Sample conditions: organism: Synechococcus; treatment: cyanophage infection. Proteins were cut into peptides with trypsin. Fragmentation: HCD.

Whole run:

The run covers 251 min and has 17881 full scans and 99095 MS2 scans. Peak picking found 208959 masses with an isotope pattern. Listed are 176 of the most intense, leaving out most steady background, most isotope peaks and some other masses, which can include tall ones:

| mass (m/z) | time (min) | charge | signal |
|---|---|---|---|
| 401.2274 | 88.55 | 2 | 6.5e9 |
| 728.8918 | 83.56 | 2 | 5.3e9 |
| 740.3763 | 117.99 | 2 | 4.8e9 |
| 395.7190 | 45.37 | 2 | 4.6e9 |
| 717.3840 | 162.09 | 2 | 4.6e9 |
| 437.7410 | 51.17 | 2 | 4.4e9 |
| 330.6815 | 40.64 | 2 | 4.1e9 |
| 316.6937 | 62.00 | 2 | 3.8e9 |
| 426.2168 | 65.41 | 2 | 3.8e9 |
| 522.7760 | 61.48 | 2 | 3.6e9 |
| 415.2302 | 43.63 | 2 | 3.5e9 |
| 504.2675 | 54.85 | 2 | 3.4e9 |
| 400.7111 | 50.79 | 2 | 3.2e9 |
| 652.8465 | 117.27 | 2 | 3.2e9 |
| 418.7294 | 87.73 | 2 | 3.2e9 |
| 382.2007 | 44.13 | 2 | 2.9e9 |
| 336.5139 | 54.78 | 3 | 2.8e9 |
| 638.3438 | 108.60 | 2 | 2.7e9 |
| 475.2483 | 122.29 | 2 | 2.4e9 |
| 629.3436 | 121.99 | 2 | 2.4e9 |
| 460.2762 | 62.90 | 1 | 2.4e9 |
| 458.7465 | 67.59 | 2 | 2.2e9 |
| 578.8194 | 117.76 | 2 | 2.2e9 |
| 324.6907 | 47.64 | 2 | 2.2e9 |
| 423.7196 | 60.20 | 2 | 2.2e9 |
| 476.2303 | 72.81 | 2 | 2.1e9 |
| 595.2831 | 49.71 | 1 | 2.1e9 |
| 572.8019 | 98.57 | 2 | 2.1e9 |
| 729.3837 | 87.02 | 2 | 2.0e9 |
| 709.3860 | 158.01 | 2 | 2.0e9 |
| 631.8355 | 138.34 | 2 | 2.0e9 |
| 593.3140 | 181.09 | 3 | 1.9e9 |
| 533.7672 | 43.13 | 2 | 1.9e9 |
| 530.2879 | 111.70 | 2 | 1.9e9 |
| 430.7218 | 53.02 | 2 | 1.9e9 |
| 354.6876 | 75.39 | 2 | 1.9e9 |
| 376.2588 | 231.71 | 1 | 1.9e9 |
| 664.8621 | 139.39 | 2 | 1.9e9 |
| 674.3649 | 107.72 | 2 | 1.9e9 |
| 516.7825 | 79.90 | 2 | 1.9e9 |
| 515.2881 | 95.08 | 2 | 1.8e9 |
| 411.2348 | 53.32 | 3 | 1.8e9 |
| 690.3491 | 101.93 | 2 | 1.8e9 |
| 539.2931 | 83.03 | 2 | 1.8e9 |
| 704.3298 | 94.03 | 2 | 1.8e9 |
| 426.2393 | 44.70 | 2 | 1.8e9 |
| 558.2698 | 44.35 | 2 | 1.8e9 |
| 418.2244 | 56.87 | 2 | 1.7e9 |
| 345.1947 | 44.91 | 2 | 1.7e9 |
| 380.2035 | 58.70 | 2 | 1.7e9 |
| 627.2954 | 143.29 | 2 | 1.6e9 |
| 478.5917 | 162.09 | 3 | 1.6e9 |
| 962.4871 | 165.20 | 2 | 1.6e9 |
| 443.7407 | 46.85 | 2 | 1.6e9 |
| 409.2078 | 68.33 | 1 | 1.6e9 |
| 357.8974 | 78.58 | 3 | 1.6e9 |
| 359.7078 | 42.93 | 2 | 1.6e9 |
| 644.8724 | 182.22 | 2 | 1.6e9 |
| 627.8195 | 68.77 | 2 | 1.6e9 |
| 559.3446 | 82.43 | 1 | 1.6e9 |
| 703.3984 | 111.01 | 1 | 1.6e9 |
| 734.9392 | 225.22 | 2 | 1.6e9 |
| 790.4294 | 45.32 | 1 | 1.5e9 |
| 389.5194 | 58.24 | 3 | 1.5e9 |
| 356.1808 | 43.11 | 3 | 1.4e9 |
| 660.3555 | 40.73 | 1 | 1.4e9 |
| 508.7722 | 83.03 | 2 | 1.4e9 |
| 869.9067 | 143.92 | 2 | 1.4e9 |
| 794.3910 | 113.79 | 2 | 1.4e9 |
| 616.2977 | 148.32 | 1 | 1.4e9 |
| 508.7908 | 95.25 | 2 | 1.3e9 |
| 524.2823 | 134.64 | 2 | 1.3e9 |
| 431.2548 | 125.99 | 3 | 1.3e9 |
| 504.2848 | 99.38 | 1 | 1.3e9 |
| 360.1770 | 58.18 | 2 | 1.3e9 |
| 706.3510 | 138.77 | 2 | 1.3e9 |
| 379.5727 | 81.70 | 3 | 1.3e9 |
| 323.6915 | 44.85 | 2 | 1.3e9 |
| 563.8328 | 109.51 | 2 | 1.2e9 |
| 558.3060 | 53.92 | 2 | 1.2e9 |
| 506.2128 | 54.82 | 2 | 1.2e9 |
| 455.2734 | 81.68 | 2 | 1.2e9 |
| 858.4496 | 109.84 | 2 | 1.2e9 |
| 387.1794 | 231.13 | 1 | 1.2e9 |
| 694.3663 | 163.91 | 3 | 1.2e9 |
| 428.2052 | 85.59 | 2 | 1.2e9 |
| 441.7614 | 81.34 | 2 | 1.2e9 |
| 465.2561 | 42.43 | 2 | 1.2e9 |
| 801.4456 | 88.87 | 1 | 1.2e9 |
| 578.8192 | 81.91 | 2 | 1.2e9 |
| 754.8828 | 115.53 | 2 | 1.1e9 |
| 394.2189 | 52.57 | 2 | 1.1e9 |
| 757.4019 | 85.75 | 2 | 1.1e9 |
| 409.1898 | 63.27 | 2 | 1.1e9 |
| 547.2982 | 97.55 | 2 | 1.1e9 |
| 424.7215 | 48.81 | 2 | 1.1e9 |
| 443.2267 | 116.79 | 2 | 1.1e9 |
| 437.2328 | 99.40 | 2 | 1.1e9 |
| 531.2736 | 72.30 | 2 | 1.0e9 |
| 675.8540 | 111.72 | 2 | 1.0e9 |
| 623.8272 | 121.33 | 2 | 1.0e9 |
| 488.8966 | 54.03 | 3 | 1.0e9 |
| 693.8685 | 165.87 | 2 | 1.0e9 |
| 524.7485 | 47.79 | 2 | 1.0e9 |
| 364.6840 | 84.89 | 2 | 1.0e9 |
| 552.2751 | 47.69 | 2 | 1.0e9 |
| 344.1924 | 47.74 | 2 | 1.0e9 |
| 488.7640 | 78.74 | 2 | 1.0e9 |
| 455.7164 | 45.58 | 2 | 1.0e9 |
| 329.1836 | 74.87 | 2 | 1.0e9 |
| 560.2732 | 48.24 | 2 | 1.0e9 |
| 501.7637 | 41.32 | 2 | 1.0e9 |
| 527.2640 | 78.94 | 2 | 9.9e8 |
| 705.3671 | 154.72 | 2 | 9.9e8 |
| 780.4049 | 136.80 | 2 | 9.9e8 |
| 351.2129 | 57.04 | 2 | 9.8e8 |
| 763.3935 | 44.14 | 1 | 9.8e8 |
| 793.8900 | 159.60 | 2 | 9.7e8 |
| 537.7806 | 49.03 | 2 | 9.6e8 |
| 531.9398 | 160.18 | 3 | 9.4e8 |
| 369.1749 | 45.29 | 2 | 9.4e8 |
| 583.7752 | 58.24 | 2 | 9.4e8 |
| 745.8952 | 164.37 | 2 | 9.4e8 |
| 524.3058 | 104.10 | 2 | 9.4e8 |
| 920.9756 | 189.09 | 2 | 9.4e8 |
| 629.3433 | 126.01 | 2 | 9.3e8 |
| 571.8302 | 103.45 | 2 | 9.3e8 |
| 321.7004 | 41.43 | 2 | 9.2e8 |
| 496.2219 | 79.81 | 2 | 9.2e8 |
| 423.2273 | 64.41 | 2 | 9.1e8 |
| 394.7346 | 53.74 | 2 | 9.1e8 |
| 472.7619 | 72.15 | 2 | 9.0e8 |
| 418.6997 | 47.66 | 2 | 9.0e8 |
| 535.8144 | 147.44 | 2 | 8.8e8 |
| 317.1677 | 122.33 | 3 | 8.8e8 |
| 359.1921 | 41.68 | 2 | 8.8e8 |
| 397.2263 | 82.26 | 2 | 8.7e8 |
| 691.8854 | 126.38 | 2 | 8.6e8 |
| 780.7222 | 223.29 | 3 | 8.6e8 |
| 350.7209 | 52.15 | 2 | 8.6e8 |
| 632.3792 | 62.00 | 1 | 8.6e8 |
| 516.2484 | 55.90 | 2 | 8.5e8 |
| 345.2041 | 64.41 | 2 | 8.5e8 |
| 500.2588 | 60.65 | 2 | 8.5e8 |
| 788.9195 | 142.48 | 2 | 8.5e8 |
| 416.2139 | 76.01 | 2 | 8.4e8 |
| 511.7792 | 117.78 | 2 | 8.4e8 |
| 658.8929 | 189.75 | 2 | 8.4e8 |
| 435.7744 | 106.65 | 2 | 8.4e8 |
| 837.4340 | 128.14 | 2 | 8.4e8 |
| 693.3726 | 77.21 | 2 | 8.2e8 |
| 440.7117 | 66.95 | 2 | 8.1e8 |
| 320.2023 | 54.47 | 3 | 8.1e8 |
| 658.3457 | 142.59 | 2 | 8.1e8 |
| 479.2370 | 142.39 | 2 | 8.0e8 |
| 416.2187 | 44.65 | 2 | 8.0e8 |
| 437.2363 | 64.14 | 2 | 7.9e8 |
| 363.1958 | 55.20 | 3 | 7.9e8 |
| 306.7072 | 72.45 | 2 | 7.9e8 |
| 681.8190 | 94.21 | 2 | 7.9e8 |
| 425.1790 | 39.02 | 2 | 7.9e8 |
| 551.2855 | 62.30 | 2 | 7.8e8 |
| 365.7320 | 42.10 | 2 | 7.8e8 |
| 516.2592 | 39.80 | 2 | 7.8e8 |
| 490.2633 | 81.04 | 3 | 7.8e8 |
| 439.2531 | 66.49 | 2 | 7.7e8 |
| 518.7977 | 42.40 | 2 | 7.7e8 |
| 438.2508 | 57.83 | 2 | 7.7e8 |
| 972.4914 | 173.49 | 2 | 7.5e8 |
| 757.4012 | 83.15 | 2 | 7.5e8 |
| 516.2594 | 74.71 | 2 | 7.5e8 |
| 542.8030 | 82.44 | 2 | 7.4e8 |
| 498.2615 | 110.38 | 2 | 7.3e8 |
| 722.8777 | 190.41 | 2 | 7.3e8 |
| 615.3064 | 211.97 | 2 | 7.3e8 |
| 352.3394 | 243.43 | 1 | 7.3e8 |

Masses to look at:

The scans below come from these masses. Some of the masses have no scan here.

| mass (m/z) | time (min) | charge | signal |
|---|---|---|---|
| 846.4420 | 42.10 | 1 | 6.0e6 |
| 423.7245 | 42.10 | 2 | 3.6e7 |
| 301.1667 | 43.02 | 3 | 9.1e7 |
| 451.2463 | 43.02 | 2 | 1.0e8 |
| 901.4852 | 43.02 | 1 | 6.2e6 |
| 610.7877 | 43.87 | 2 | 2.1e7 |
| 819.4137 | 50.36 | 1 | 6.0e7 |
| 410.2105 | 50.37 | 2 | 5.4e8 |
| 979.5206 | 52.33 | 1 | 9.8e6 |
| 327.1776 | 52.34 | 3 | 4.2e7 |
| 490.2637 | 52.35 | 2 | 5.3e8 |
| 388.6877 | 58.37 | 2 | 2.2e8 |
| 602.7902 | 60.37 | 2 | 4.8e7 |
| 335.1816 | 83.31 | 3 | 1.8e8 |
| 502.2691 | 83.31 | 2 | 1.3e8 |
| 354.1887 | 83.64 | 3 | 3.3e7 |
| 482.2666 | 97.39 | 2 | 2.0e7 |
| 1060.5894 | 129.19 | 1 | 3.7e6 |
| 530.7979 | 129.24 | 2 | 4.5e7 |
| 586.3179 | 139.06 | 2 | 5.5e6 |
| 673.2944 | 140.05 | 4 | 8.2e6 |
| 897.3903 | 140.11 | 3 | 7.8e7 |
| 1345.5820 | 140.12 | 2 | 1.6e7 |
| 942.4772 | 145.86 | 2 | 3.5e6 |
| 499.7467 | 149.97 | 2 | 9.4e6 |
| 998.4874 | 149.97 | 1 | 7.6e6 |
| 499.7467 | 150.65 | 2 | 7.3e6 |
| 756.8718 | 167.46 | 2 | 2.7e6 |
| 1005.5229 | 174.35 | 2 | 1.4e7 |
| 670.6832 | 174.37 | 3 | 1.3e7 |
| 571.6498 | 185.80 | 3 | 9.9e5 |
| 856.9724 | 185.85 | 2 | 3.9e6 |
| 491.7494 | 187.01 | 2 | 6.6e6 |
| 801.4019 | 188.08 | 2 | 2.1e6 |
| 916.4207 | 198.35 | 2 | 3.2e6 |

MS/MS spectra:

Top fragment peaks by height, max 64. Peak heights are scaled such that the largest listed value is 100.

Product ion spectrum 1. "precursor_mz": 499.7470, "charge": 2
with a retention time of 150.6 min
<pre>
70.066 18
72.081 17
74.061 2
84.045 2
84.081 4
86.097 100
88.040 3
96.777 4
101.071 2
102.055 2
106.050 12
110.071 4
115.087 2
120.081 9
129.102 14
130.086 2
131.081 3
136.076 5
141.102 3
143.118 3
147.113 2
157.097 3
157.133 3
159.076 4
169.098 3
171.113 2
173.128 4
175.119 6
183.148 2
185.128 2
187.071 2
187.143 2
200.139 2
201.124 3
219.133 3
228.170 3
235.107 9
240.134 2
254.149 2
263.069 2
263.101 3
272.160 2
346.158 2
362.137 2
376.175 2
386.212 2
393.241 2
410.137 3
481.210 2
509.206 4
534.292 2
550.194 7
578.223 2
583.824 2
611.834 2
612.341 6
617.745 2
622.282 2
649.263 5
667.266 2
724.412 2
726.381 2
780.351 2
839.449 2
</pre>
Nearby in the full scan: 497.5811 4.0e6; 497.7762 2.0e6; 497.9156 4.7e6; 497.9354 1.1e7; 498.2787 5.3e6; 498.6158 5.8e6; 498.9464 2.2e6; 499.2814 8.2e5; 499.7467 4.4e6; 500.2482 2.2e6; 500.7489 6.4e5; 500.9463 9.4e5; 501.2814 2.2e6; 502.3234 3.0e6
Interpretation: FDM[Oxidation]VISAIS
Conf.: 0.70
Other contenders: n/a
Interpreted peaks:
86.10  imm. L/I
72.08  imm. V
106.05  y1
120.08  imm. F
235.11  a2
509.21  b4
159.08  internal-SA
410.14  b3
201.12  y2-H2O
219.13  y2
263.10  b2
157.13  internal-AI-CO
88.04  y1-H2O
131.08  internal-SA-CO
185.13  internal-AI
622.28  b5
362.14  internal-DM[Oxidation]V
263.07  internal-DM[Oxidation]
272.16  y3-H2O
481.21  a4
780.35  b7

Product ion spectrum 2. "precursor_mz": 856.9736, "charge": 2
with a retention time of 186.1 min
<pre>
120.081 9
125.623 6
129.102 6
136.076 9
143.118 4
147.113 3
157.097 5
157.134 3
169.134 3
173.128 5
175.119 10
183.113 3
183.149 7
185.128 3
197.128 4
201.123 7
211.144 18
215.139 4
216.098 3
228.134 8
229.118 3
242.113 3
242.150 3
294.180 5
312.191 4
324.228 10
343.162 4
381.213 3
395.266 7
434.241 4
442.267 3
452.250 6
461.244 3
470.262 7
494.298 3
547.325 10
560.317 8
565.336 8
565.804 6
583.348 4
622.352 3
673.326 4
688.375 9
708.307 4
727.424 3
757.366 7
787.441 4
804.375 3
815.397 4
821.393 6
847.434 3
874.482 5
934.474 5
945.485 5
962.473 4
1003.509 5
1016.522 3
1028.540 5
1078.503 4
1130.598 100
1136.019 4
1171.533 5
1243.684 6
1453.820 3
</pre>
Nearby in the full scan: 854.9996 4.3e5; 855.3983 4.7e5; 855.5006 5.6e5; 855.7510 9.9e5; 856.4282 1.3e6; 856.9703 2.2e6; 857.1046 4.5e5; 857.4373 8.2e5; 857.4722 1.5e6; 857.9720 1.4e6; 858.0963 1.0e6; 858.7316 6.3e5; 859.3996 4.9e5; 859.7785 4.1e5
Interpretation: ASTPLIPVILC[Carbamidomethyl]GGTGTR
Conf.: 0.99
Other contenders: n/a
Interpreted peaks:
1130.60  y11
211.14  internal-PL
324.23  internal-PLI
175.12  y1
565.34  b6-H2O
470.26  b5
183.15  internal-PL-CO
565.80  y11^2
1243.68  y12
452.25  b5-H2O
821.39  y8
934.47  y9
294.18  internal-TPL-H2O
312.19  internal-TPL
197.13  internal-PV
583.35  b6
708.31  y7
434.24  y4
1453.82  y14
442.27  a5
169.13  internal-PV-CO
242.11  b3-H2O
216.10  internal-GGT
622.35  y12^2
804.38  y8-NH3
1016.52  y10-NH3

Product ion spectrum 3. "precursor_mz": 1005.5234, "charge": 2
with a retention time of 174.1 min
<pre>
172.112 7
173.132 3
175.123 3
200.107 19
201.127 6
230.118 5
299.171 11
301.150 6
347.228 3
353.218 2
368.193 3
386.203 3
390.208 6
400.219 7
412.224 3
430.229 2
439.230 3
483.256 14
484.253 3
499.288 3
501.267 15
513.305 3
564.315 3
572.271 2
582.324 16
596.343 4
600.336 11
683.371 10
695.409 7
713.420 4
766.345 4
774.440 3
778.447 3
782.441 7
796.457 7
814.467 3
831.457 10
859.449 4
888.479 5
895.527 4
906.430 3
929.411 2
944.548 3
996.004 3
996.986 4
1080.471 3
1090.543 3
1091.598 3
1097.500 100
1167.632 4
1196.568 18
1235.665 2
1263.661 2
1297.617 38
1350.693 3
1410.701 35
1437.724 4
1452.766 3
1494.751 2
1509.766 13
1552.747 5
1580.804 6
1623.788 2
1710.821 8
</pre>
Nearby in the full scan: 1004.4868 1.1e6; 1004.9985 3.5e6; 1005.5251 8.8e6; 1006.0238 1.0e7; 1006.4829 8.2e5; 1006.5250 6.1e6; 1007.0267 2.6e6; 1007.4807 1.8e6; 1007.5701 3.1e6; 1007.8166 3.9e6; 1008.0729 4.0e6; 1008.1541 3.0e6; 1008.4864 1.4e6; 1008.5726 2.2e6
Interpretation: TVTQAVITVPAYFNDSQR
Conf.: 0.99
Other contenders: n/a
Interpreted peaks:
1097.50  y9
1297.62  y11
1410.70  y12
1196.57  y10
582.32  b6-H2O
501.27  b5
483.26  b5-H2O
1509.77  y13
600.34  b6
299.17  internal-QAV
400.22  internal-VTQA
796.46  b8-H2O
695.41  b7-H2O
301.15  internal-TQA
1580.80  y14
390.21  y3
713.42  b7
895.53  b9-H2O
766.35  y6
814.47  b8
1080.47  y9-NH3
412.22  b4-H2O
430.23  b4
929.41  y7

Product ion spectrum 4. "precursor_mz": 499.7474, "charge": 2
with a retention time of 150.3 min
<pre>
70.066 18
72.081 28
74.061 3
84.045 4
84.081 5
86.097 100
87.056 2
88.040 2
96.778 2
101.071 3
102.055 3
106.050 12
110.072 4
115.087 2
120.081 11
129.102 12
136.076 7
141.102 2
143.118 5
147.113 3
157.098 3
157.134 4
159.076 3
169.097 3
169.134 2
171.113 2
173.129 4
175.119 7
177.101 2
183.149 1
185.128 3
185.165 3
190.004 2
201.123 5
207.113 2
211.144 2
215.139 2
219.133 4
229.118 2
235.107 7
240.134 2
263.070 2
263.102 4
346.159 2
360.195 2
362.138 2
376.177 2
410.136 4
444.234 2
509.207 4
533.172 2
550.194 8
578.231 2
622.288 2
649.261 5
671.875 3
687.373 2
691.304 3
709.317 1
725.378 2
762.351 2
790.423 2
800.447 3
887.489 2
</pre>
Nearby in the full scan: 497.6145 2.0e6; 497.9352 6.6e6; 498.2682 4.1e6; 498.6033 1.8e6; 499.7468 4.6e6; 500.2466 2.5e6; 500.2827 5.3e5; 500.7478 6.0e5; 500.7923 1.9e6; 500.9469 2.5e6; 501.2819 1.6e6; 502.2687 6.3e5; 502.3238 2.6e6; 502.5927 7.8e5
Interpretation: FDM[Oxidation]VISAIS
Conf.: 0.99
Other contenders: n/a
Interpreted peaks:
86.10  imm. L/I
72.08  imm. V
106.05  y1
120.08  imm. F
235.11  a2
201.12  y2-H2O
410.14  b3
219.13  y2
263.10  b2
157.13  internal-AI-CO
509.21  b4
185.13  internal-AI
159.08  internal-SA
691.30  b6-H2O
88.04  y1-H2O
622.29  b5
362.14  internal-DM[Oxidation]V
360.20  internal-M[Oxidation]VI
762.35  b7-H2O
263.07  internal-DM[Oxidation]
709.32  b6

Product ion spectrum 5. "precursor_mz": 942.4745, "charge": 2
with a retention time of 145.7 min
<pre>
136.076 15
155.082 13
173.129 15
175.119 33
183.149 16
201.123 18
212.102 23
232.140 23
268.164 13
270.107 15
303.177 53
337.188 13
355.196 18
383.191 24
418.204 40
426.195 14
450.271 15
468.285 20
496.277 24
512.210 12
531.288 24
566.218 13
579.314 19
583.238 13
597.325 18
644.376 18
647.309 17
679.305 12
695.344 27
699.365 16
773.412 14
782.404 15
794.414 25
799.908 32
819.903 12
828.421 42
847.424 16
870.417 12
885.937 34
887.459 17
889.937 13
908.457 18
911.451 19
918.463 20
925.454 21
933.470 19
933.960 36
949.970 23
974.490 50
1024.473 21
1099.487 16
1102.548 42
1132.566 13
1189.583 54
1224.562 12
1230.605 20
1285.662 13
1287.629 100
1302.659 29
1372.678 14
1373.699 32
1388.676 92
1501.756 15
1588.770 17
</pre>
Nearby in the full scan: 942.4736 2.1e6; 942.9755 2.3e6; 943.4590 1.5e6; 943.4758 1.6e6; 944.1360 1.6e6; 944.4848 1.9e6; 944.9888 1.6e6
Interpretation: LN[Deamidated]GPITGQQSNELLDAGR
Conf.: 0.98
Other contenders: n/a
Interpreted peaks:
1287.63  y12
1388.68  y13
303.18  y3
974.49  y9
828.42  y16^2
1102.55  y10
418.20  y4
933.96  parent-NH3^2
885.94  y17^2
175.12  y1
799.91  y15^2
531.29  y5
383.19  b4
496.28  b5
232.14  y2
468.29  a5
1230.61  y11
579.31  b6-H2O
933.47  parent-H2O^2
201.12  a2
355.20  a4
597.33  b6
644.38  y6
887.46  y8
270.11  internal-N[Deamidated]GP
1501.76  y14
782.40  b8
773.41  y7
155.08  internal-GP
268.16  internal-GPI
819.90  y16-NH3^2

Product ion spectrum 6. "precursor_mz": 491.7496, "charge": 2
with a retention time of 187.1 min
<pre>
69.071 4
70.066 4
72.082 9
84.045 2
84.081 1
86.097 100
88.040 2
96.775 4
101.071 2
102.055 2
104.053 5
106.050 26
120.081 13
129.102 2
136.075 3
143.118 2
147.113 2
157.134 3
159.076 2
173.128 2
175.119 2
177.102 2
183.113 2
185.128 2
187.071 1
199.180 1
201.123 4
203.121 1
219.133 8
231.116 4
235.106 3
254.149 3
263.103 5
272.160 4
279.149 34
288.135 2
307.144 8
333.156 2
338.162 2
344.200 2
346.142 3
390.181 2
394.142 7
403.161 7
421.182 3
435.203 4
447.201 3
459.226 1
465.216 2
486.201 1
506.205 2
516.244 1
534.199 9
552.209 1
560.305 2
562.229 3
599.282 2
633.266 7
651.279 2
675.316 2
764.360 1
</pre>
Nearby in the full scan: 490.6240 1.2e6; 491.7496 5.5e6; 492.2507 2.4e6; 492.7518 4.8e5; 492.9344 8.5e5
Compared with scan 4, this peptide measures about 16.00 Da lighter. The peaks in common include scan 4's b2, y1 and y2. Moved by the same mass: scan 4's b3 to 394.14.
Interpretation: FDMVISAIS
Conf.: 0.90
Other contenders: n/a
Interpreted peaks:
86.10  imm. L/I
106.05  y1
120.08  imm. F
72.08  imm. V
219.13  y2
394.14  b3
104.05  imm. M
263.10  b2
272.16  y3-H2O
201.12  y2-H2O
231.12  internal-MV
346.14  internal-DMV
235.11  a2
157.13  internal-AI-CO
675.32  b6-H2O
88.04  y1-H2O
185.13  internal-AI
344.20  internal-MVI
159.08  internal-SA
459.23  internal-DMVI
764.36  b7
203.12  internal-MV-CO

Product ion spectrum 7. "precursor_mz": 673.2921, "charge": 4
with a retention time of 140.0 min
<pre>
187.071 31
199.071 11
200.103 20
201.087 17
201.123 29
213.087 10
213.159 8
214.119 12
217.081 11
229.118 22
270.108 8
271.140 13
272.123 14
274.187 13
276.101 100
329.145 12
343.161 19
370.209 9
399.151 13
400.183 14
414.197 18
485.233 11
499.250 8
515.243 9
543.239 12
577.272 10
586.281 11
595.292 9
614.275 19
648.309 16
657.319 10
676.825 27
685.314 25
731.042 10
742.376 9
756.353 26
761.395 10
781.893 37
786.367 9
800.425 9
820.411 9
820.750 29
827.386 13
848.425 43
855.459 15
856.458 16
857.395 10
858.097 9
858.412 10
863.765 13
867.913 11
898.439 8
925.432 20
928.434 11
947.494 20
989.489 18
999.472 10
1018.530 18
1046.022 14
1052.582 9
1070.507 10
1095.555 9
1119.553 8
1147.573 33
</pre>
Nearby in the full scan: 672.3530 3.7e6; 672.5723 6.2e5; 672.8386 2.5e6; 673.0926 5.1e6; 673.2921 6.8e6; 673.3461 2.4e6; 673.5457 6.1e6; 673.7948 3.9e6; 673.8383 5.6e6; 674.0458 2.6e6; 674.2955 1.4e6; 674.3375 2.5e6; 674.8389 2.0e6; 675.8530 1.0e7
Interpretation: AAAEAEAAAAAEAAKAEDAPDGETESSEG
Conf.: 0.90
Other contenders: n/a
Interpreted peaks:
187.07  y2-H2O
756.35  b9
685.31  b8
614.28  b7
343.16  b4
414.20  b5
827.39  b10
543.24  b6
214.12  b3
586.28  a7
657.32  a8
515.24  a6

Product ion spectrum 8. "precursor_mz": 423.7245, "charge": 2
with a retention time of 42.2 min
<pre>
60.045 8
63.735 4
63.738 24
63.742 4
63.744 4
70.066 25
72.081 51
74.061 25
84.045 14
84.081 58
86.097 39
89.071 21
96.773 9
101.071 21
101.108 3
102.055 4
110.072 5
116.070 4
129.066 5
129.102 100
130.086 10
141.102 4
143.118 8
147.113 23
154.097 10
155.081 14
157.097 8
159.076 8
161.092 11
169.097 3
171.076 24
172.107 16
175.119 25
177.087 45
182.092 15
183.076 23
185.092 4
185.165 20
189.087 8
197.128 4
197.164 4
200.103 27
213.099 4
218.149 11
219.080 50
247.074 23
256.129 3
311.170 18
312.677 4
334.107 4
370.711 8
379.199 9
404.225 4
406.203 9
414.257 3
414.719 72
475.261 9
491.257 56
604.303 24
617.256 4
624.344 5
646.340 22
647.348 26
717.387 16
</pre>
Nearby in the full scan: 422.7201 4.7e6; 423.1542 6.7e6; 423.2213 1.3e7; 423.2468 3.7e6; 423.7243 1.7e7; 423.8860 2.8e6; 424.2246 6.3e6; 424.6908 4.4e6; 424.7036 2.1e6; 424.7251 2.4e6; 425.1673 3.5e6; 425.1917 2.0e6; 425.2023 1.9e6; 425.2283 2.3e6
Interpretation: QAGVSTQR
Conf.: 0.95
Other contenders: n/a
Interpreted peaks:
414.72  parent-H2O^2
491.26  y4
72.08  imm. V
200.10  b2
647.35  y6
74.06  imm. T
175.12  y1
183.08  b2-NH3
101.07  a1
172.11  a2
182.09  b2-H2O
84.05  imm. Q-NH3
60.05  imm. S
404.23  y3

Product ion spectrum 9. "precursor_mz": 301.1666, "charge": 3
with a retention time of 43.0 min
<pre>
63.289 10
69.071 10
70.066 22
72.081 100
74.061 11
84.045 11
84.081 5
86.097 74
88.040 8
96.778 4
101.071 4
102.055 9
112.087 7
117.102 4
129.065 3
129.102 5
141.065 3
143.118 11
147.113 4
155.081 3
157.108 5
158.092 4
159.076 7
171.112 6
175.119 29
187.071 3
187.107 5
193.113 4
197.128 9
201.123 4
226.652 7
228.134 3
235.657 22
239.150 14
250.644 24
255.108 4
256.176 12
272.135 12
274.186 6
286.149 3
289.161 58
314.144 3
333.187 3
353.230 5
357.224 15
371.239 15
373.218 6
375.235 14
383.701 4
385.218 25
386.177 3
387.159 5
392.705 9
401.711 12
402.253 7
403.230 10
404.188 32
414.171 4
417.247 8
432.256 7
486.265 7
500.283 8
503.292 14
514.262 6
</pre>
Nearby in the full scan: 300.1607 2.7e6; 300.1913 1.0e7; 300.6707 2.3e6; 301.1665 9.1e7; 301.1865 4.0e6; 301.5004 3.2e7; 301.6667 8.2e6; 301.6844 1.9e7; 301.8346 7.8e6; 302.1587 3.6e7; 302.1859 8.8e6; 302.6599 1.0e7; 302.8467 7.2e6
Interpretation: VREIDNR
Conf.: 0.99
Other contenders: n/a
Interpreted peaks:
72.08  imm. V
86.10  imm. L/I
289.16  y2
404.19  y3
175.12  y1
385.22  b3
357.22  a3
239.15  b2-NH3
272.14  y2-NH3
256.18  b2
401.71  y6^2
84.05  imm. E-H2O
102.06  imm. E
392.71  y6-H2O^2
88.04  imm. D
112.09  imm. R-NH3
514.26  internal-REID
157.11  y1-H2O
387.16  y3-NH3
193.11  b3^2
158.09  y1-NH3
386.18  y3-H2O
286.15  internal-RE

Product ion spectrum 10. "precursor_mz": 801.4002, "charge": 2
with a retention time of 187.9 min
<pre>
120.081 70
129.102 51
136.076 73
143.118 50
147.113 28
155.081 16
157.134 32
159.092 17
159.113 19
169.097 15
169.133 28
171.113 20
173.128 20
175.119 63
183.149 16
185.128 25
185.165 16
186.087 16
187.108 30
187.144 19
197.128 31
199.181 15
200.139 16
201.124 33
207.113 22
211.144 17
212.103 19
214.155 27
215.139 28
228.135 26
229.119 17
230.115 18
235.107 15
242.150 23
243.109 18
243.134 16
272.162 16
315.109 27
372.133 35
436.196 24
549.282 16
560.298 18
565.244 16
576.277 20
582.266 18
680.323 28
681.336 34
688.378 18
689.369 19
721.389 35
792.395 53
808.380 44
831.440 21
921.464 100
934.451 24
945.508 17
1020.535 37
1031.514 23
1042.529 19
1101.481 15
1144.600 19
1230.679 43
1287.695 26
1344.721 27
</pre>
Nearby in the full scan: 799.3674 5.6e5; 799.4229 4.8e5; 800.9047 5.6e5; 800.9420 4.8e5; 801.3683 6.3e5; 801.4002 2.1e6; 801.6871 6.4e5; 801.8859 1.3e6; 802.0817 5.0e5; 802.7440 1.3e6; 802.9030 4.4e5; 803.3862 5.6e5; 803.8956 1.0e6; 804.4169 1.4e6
Interpretation: C[Carbamidomethyl]PGGPLVLQMIC[Carbamidomethyl]TR
Conf.: 0.99
Other contenders: n/a
Interpreted peaks:
921.46  y7
175.12  y1
792.40  parent-H2O^2
808.38  y6
1230.68  y10
1020.54  y8
372.13  b4
721.39  y13^2
681.34  b7
680.32  y5
315.11  b3
1344.72  y12
1287.70  y11
436.20  y3
212.10  internal-PGG
582.27  b6
549.28  y4

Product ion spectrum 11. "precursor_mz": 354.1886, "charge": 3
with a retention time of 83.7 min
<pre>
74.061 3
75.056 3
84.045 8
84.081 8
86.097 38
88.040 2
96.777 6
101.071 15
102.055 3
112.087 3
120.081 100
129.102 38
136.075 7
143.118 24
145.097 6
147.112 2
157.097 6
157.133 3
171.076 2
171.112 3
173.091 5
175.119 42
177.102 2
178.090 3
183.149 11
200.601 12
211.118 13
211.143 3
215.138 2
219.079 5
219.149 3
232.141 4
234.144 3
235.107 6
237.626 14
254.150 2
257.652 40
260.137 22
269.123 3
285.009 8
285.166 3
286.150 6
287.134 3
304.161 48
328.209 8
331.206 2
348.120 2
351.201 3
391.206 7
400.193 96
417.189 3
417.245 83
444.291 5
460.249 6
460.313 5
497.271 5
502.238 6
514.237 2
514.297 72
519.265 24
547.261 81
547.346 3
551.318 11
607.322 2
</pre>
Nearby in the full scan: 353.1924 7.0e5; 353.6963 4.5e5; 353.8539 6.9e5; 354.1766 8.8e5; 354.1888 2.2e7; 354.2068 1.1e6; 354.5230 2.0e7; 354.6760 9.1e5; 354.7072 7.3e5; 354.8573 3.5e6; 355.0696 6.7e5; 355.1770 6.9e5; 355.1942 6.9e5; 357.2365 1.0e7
Interpretation: [Carbamidomethyl]-ARDFPLER
Conf.: 0.70
Other contenders: n/a
Interpreted peaks:
120.08  imm. F
400.19  b3
417.25  y3
547.26  b4
514.30  y4
304.16  y2
175.12  y1
257.65  y4^2
86.10  imm. L/I
519.27  a4
101.07  a1
200.60  b3^2
183.15  internal-PL-CO
84.05  imm. E-H2O
286.15  y2-H2O
497.27  y4-NH3
285.17  b2
287.13  y2-NH3
112.09  imm. R-NH3
211.14  internal-PL
102.06  imm. E
88.04  imm. D

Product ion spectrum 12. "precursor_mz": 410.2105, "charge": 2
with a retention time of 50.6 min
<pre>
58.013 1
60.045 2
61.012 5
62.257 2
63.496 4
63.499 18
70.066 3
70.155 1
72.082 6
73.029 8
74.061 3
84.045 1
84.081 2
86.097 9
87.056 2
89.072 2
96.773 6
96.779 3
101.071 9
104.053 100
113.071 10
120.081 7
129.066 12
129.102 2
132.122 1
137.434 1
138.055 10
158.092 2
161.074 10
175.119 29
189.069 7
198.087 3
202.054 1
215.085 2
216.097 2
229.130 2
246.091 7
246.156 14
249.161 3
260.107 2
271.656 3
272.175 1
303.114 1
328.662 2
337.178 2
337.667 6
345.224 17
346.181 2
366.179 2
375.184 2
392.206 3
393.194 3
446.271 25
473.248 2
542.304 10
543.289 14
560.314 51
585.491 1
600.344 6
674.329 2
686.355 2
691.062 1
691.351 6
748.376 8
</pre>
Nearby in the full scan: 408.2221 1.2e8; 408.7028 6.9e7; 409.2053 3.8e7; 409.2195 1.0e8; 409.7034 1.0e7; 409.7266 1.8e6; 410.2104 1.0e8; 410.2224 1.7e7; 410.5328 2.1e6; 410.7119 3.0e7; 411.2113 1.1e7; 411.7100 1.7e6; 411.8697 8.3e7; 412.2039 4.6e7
Interpretation: AGMNTVAR
Conf.: 0.99
Other contenders: n/a
Interpreted peaks:
104.05  imm. M
560.31  y5
175.12  y1
446.27  y4
345.22  y3
246.16  y2
543.29  y5-NH3
129.07  b2
542.30  y5-H2O
161.07  internal-GM-CO
101.07  a2
748.38  y7
189.07  internal-GM
246.09  internal-MN
691.35  y6
72.08  imm. V
337.67  y6-NH3^2
198.09  internal-NT-H2O
74.06  imm. T
271.66  y5-H2O^2
337.18  y6-H2O^2
260.11  b3
158.09  y1-NH3
87.06  imm. N
674.33  y6-NH3
216.10  internal-NT
346.18  y6^2
366.18  y7-NH3^2
229.13  y2-NH3
303.11  internal-GMN

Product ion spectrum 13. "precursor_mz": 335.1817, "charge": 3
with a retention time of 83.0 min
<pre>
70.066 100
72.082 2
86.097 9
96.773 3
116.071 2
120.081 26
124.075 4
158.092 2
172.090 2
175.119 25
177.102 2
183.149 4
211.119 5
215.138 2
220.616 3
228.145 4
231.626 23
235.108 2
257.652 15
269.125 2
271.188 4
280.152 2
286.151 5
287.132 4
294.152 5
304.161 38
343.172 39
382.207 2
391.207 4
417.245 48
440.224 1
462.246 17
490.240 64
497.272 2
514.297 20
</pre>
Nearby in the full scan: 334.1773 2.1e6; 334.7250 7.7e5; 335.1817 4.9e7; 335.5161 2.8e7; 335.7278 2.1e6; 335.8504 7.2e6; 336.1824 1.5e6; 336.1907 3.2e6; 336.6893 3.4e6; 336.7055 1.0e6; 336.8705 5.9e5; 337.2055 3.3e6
Interpretation: ARDFPLER
Conf.: 0.99
Other contenders: n/a
Interpreted peaks:
70.07  imm. P
490.24  b4
417.25  y3
343.17  b3
304.16  y2
120.08  imm. F
175.12  y1
514.30  y4
462.25  a4
257.65  y4^2
86.10  imm. L/I
211.12  b2-NH3
294.15  b5^2
286.15  y2-H2O
287.13  y2-NH3
228.15  b2
158.09  y1-NH3
172.09  b3^2
497.27  y4-NH3

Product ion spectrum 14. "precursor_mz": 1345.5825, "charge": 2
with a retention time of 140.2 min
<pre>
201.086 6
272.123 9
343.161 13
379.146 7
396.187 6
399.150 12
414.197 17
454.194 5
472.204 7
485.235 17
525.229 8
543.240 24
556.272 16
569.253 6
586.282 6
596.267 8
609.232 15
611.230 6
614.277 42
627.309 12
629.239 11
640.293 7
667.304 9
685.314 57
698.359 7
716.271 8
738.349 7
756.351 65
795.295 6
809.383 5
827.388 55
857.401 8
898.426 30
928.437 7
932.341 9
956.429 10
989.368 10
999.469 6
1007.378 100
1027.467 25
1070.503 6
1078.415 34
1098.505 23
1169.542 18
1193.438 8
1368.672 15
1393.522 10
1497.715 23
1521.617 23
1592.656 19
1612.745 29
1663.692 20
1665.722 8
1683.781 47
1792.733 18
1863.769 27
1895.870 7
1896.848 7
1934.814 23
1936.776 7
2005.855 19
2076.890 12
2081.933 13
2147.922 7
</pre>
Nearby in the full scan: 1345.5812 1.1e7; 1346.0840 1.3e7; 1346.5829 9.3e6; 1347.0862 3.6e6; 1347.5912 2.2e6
Same neutral mass as scan 7, in a different charge state and at about the same time. Recurring here: that scan's b4, b5, b6, b7, b8, b9 and b10.
Interpretation: AAAEAEAAAAAEAAKAEDAPDGETESSEG
Conf.: 0.99
Other contenders: n/a
Interpreted peaks:
1007.38  y10
756.35  b9
685.31  b8
827.39  b10
1683.78  b19
614.28  b7
1078.42  y11
898.43  b11
1612.75  b18
1863.77  y19
1027.47  b12
543.24  b6
1497.72  b17
1934.81  y20
1098.51  b13
1521.62  y15
1663.69  y17
2005.86  y21
1592.66  y16
1792.73  y18
1169.54  b14
414.20  b5
1368.67  b16
609.23  y6
343.16  b4
2081.93  b23
2076.89  y22
399.15  internal-DAPD
629.24  internal-PDGETE
1393.52  y14
989.37  y10-H2O
272.12  internal-AAE
667.30  b8-H2O
596.27  b7-H2O
525.23  b6-H2O
1193.44  y12
1895.87  b21
379.15  y4
2147.92  y23
999.47  a12
396.19  b5-H2O
586.28  a7
1070.50  a13
795.30  y8
201.09  internal-AE
809.38  b10-H2O

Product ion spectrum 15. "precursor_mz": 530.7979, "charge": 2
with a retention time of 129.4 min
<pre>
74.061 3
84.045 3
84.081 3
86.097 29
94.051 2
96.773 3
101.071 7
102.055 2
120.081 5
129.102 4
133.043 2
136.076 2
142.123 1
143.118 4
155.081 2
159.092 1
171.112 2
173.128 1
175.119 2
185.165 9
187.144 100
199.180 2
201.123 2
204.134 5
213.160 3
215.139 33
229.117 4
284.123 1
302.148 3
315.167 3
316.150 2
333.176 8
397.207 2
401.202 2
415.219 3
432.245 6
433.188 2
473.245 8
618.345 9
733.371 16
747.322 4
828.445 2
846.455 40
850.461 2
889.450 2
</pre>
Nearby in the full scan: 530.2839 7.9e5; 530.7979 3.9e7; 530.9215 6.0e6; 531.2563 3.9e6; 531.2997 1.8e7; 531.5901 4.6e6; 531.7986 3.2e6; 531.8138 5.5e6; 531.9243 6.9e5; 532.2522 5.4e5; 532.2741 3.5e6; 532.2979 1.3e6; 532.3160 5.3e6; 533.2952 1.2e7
Interpretation: TIIDSVVEGK
Conf.: 0.99
Other contenders: n/a
Interpreted peaks:
187.14  a2
846.46  y8
215.14  b2
86.10  imm. L/I
733.37  y7
618.35  y6
333.18  y3
432.25  y4
204.13  y2
129.10  y1-H2O
229.12  internal-ID
315.17  y3-H2O
74.06  a1
84.05  imm. E-H2O
84.08  imm. K-NH3
415.22  y4-NH3
102.06  imm. E
201.12  internal-ID-CO
401.20  internal-DSVV
316.15  y3-NH3
828.45  y8-H2O

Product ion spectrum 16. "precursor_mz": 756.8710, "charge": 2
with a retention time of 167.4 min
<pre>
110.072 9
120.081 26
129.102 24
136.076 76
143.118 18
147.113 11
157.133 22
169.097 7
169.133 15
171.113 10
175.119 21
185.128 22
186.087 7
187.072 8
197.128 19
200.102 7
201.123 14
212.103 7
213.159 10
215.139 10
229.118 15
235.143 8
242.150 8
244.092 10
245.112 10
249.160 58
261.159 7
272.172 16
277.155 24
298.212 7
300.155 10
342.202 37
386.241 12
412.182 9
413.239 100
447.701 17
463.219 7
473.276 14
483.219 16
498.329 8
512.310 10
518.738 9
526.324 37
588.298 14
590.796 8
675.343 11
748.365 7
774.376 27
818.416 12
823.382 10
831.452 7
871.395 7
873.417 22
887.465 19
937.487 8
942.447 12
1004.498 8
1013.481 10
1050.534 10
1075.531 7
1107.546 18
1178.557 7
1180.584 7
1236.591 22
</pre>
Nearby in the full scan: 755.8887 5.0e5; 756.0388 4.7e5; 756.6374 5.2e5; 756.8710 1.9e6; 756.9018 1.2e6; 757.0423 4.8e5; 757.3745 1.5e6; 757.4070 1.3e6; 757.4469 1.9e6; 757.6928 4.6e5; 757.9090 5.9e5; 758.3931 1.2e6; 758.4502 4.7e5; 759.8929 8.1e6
Interpretation: YLEGYLWDSPAAK
Conf.: 0.99
Other contenders: n/a
Interpreted peaks:
136.08  imm. Y
249.16  a2
774.38  y7
277.16  b2
129.10  y1-H2O
1236.59  y11
887.47  y8
1107.55  y10
201.12  y2-NH3
588.30  y6
473.28  y5
386.24  y4
675.34  y12^2
147.11  y1
300.16  internal-LEG
1050.53  y9
748.37  parent-NH3^2
463.22  b4

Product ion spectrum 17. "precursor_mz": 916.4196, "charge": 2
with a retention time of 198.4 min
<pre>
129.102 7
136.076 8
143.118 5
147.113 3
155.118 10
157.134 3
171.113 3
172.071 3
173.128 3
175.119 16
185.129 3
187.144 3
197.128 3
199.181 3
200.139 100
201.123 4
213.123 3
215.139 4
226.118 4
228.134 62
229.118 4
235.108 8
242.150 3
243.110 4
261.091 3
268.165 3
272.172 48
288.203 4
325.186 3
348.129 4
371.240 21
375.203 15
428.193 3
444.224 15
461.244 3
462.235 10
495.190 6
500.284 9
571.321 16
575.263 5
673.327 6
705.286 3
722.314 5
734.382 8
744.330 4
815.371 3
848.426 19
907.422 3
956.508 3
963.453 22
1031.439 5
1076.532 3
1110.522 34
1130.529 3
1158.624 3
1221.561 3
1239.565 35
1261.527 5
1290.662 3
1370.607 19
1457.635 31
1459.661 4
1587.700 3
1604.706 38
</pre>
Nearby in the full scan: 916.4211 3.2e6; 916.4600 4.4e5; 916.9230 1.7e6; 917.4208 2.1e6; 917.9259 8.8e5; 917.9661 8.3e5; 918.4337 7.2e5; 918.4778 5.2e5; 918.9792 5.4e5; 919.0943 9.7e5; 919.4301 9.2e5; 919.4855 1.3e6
Interpretation: [Carbamidomethyl]-GIFSMEFDNYAEVPR
Conf.: 0.70
Other contenders: n/a
Interpreted peaks:
200.14  a2
228.13  b2
272.17  y2
1604.71  y13
1239.57  y10
1110.52  y9
1457.64  y12
963.45  y8
371.24  y3
848.43  y7
1370.61  y11
175.12  y1
571.32  y5
375.20  b3
444.22  b4-H2O
462.24  b4
500.28  y4
734.38  y6
235.11  internal-FS
136.08  imm. Y
495.19  internal-FSME
575.26  b5-H2O
1261.53  b10
722.31  b6
201.12  internal-EV-CO
229.12  internal-EV
261.09  internal-ME
197.13  internal-VP
907.42  parent-H2O^2
1221.56  y10-H2O

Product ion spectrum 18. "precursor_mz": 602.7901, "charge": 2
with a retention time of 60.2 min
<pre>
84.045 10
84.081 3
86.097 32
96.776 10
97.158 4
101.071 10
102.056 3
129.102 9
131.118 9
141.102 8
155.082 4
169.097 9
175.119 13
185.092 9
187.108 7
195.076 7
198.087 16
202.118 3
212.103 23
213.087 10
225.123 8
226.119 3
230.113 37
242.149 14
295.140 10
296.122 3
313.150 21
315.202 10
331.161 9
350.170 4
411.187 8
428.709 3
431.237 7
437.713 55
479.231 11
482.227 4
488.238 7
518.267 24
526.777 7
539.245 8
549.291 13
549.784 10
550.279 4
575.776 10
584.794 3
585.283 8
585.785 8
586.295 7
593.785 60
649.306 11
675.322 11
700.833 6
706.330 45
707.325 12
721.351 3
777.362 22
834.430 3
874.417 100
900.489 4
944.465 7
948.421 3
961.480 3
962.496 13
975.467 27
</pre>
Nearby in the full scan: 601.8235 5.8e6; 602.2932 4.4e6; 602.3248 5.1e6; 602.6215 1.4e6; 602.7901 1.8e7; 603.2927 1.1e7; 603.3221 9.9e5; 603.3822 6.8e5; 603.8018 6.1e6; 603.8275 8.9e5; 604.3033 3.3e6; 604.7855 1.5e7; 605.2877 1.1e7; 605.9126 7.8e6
Interpretation: QTTPAGMSAANR
Conf.: 0.99
Other contenders: n/a
Interpreted peaks:
874.42  y9
593.79  parent-H2O^2
437.71  y9^2
706.33  y7
230.11  b2
975.47  y10
518.27  y5
212.10  b2-H2O
777.36  y8
313.15  b3-H2O
175.12  y1
479.23  y10-H2O^2
649.31  y6
213.09  b2-NH3
101.07  a1
84.05  imm. Q-NH3
331.16  b3
169.10  internal-PA
411.19  b4-NH3
539.25  b6-NH3
141.10  internal-PA-CO
431.24  y4
488.24  y10^2
482.23  b5-NH3
428.71  y9-H2O^2
202.12  a2
226.12  internal-PAG

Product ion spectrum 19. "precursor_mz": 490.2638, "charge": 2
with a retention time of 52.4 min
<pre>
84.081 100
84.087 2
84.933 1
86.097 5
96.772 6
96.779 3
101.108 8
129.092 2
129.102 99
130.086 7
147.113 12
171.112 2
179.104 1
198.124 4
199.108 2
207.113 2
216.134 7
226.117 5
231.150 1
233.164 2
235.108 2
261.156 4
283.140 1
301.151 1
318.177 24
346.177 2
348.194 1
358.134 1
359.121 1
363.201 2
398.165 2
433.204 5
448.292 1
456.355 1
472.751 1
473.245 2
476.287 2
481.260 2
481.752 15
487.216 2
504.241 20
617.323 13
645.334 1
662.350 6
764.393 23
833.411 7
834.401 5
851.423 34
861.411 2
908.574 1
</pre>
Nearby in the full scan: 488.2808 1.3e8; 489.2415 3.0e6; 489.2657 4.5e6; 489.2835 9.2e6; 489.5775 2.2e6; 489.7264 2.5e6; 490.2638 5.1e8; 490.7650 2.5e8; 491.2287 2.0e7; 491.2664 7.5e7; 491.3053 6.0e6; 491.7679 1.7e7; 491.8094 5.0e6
Interpretation: KSFIADGNK
Conf.: 0.99
Other contenders: n/a
Interpreted peaks:
84.08  imm. K-NH3
129.10  y1-H2O
851.42  y8
318.18  y3
764.39  y7
504.24  y5
481.75  parent-NH3^2
617.32  y6
147.11  y1
101.11  a1
833.41  b8
130.09  y1-NH3
216.13  b2
662.35  b6
834.40  y8-NH3
433.20  y4
86.10  imm. L/I
198.12  b2-H2O
261.16  y2
476.29  b4
363.20  b3
199.11  b2-NH3
481.26  parent-H2O^2
235.11  internal-SF
346.18  b3-NH3
487.22  y5-NH3
207.11  internal-SF-CO
301.15  y3-NH3
448.29  a4
358.13  internal-ADGN

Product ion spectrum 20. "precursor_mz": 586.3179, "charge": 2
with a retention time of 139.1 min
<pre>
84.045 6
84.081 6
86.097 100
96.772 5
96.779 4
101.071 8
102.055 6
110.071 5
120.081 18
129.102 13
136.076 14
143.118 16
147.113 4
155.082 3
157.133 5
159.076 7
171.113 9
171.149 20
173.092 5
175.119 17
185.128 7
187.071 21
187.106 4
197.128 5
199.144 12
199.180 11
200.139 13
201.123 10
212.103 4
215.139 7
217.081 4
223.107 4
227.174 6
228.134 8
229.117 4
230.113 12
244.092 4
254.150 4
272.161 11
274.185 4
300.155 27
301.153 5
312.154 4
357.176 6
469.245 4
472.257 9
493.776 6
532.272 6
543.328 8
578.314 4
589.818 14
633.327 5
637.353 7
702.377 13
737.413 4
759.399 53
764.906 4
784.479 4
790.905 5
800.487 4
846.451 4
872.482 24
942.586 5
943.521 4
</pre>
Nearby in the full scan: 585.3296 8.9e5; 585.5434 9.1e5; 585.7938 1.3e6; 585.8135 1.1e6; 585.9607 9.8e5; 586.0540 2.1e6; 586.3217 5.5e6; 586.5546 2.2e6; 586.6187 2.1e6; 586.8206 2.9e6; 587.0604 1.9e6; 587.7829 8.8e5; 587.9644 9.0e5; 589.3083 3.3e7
Interpretation: GEILGGIEEVR
Conf.: 0.99
Other contenders: n/a
Interpreted peaks:
86.10  imm. L/I
759.40  y7
300.16  b3
872.48  y8
187.07  b2
175.12  y1
143.12  internal-LG-CO
702.38  y6
199.18  internal-IL-CO
272.16  a3
201.12  internal-EV-CO
171.11  internal-LG
228.13  internal-LGG
159.08  a2
227.17  internal-IL
532.27  y4
357.18  internal-GGIE
102.06  imm. E
84.05  imm. E-H2O
274.19  y2
229.12  internal-EV

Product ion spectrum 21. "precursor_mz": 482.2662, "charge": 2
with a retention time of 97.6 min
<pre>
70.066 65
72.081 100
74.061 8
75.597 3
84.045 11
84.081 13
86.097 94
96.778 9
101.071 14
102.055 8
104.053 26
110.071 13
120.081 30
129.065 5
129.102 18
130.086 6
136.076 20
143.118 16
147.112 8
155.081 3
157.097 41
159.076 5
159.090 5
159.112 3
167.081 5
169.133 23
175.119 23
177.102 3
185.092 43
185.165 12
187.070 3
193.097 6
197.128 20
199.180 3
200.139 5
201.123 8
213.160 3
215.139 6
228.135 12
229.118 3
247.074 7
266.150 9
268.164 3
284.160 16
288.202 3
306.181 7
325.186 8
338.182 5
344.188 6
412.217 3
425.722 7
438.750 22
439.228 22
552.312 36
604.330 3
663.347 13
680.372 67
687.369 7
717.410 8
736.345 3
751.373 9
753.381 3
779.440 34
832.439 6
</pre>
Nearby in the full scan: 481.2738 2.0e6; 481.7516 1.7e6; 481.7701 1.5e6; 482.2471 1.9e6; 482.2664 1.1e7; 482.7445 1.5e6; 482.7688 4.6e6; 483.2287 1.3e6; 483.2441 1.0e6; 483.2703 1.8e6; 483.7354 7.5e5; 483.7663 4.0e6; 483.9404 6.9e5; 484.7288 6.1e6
Interpretation: SPVQLTYR
Conf.: 0.99
Other contenders: n/a
Interpreted peaks:
72.08  imm. V
86.10  imm. L/I
680.37  y5
70.07  imm. P
185.09  b2
157.10  a2
552.31  y4
779.44  y6
175.12  y1
169.13  internal-PV-CO
438.75  y7^2
439.23  y3
197.13  internal-PV
136.08  imm. Y
284.16  b3
101.07  imm. Q
663.35  y5-NH3
228.14  internal-VQ
84.05  imm. Q-NH3
266.15  b3-H2O
325.19  internal-PVQ
74.06  imm. T
215.14  internal-LT
167.08  b2-H2O
338.18  y2
200.14  internal-VQ-CO
412.22  b4

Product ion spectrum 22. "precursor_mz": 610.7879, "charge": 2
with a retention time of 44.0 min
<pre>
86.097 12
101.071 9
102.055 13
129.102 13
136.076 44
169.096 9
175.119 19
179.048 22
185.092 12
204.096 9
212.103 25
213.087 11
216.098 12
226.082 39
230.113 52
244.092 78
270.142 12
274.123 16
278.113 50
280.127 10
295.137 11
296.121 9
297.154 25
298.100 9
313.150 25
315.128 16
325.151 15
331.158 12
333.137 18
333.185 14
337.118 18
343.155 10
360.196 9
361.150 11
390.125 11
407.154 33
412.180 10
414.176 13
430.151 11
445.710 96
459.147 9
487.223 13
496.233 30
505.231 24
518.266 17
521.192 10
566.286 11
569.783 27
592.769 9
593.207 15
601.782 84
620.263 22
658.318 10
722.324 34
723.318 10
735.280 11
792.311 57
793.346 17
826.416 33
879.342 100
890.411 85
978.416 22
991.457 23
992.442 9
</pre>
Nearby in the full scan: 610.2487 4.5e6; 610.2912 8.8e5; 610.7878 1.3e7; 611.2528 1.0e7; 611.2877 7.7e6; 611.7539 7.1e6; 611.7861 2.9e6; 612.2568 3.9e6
Relative to scan 18, the neutral mass is about 16.00 Da heavier. Shared peaks include scan 18's b2, b3, y1 and y5. Moved by the same mass, divided by the ion's charge: that scan's y7 to 722.32, y9 to 890.41, y9^2 to 445.71, y10 to 991.46, y10^2 to 496.23.
Interpretation: QTTPAGM[Oxidation]SAANR
Conf.: 0.99
Other contenders: n/a
Interpreted peaks:
445.71  y9^2
890.41  y9
601.78  parent-H2O^2
230.11  b2
722.32  y7
826.42  y9-CH4SO
496.23  y10^2
313.15  b3-H2O
212.10  b2-H2O
991.46  y10
175.12  y1
518.27  y5
487.22  y10-H2O^2
331.16  b3
270.14  internal-TPA
213.09  b2-NH3
101.07  a1
360.20  y3

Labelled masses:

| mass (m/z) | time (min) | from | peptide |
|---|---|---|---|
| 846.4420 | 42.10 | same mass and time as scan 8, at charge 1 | QAGVSTQR |
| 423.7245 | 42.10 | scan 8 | QAGVSTQR |
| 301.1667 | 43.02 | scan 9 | VREIDNR |
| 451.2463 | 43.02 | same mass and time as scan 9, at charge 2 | VREIDNR |
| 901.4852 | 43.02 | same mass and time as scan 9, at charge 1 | VREIDNR |
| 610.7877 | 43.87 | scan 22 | QTTPAGM[Oxidation]SAANR |
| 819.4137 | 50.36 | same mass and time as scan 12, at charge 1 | AGMNTVAR |
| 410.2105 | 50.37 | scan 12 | AGMNTVAR |
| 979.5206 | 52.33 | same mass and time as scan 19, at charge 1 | KSFIADGNK |
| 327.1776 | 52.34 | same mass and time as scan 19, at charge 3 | KSFIADGNK |
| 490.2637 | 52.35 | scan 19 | KSFIADGNK |
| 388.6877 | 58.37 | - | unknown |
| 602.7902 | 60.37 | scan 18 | QTTPAGMSAANR |
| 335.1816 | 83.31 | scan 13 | ARDFPLER |
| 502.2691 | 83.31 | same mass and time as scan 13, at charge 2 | ARDFPLER |
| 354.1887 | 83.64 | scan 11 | [Carbamidomethyl]-ARDFPLER (uncertain) |
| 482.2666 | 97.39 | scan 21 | SPVQLTYR |
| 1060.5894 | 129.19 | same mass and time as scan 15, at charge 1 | TIIDSVVEGK |
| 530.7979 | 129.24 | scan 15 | TIIDSVVEGK |
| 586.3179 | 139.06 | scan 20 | GEILGGIEEVR |
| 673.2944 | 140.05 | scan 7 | AAAEAEAAAAAEAAKAEDAPDGETESSEG |
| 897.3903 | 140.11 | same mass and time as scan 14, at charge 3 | AAAEAEAAAAAEAAKAEDAPDGETESSEG |
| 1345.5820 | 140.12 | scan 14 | AAAEAEAAAAAEAAKAEDAPDGETESSEG |
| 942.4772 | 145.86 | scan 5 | LN[Deamidated]GPITGQQSNELLDAGR |
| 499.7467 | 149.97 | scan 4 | FDM[Oxidation]VISAIS |
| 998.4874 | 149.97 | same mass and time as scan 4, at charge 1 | FDM[Oxidation]VISAIS |
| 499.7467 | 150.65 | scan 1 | FDM[Oxidation]VISAIS (uncertain) |
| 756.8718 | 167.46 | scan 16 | YLEGYLWDSPAAK |
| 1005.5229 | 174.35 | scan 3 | TVTQAVITVPAYFNDSQR |
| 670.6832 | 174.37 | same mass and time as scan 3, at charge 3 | TVTQAVITVPAYFNDSQR |
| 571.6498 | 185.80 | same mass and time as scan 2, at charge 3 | ASTPLIPVILC[Carbamidomethyl]GGTGTR |
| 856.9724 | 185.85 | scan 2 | ASTPLIPVILC[Carbamidomethyl]GGTGTR |
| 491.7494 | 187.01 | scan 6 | FDMVISAIS |
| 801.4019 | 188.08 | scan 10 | C[Carbamidomethyl]PGGPLVLQMIC[Carbamidomethyl]TR |
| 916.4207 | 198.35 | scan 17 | [Carbamidomethyl]-GIFSMEFDNYAEVPR (uncertain) |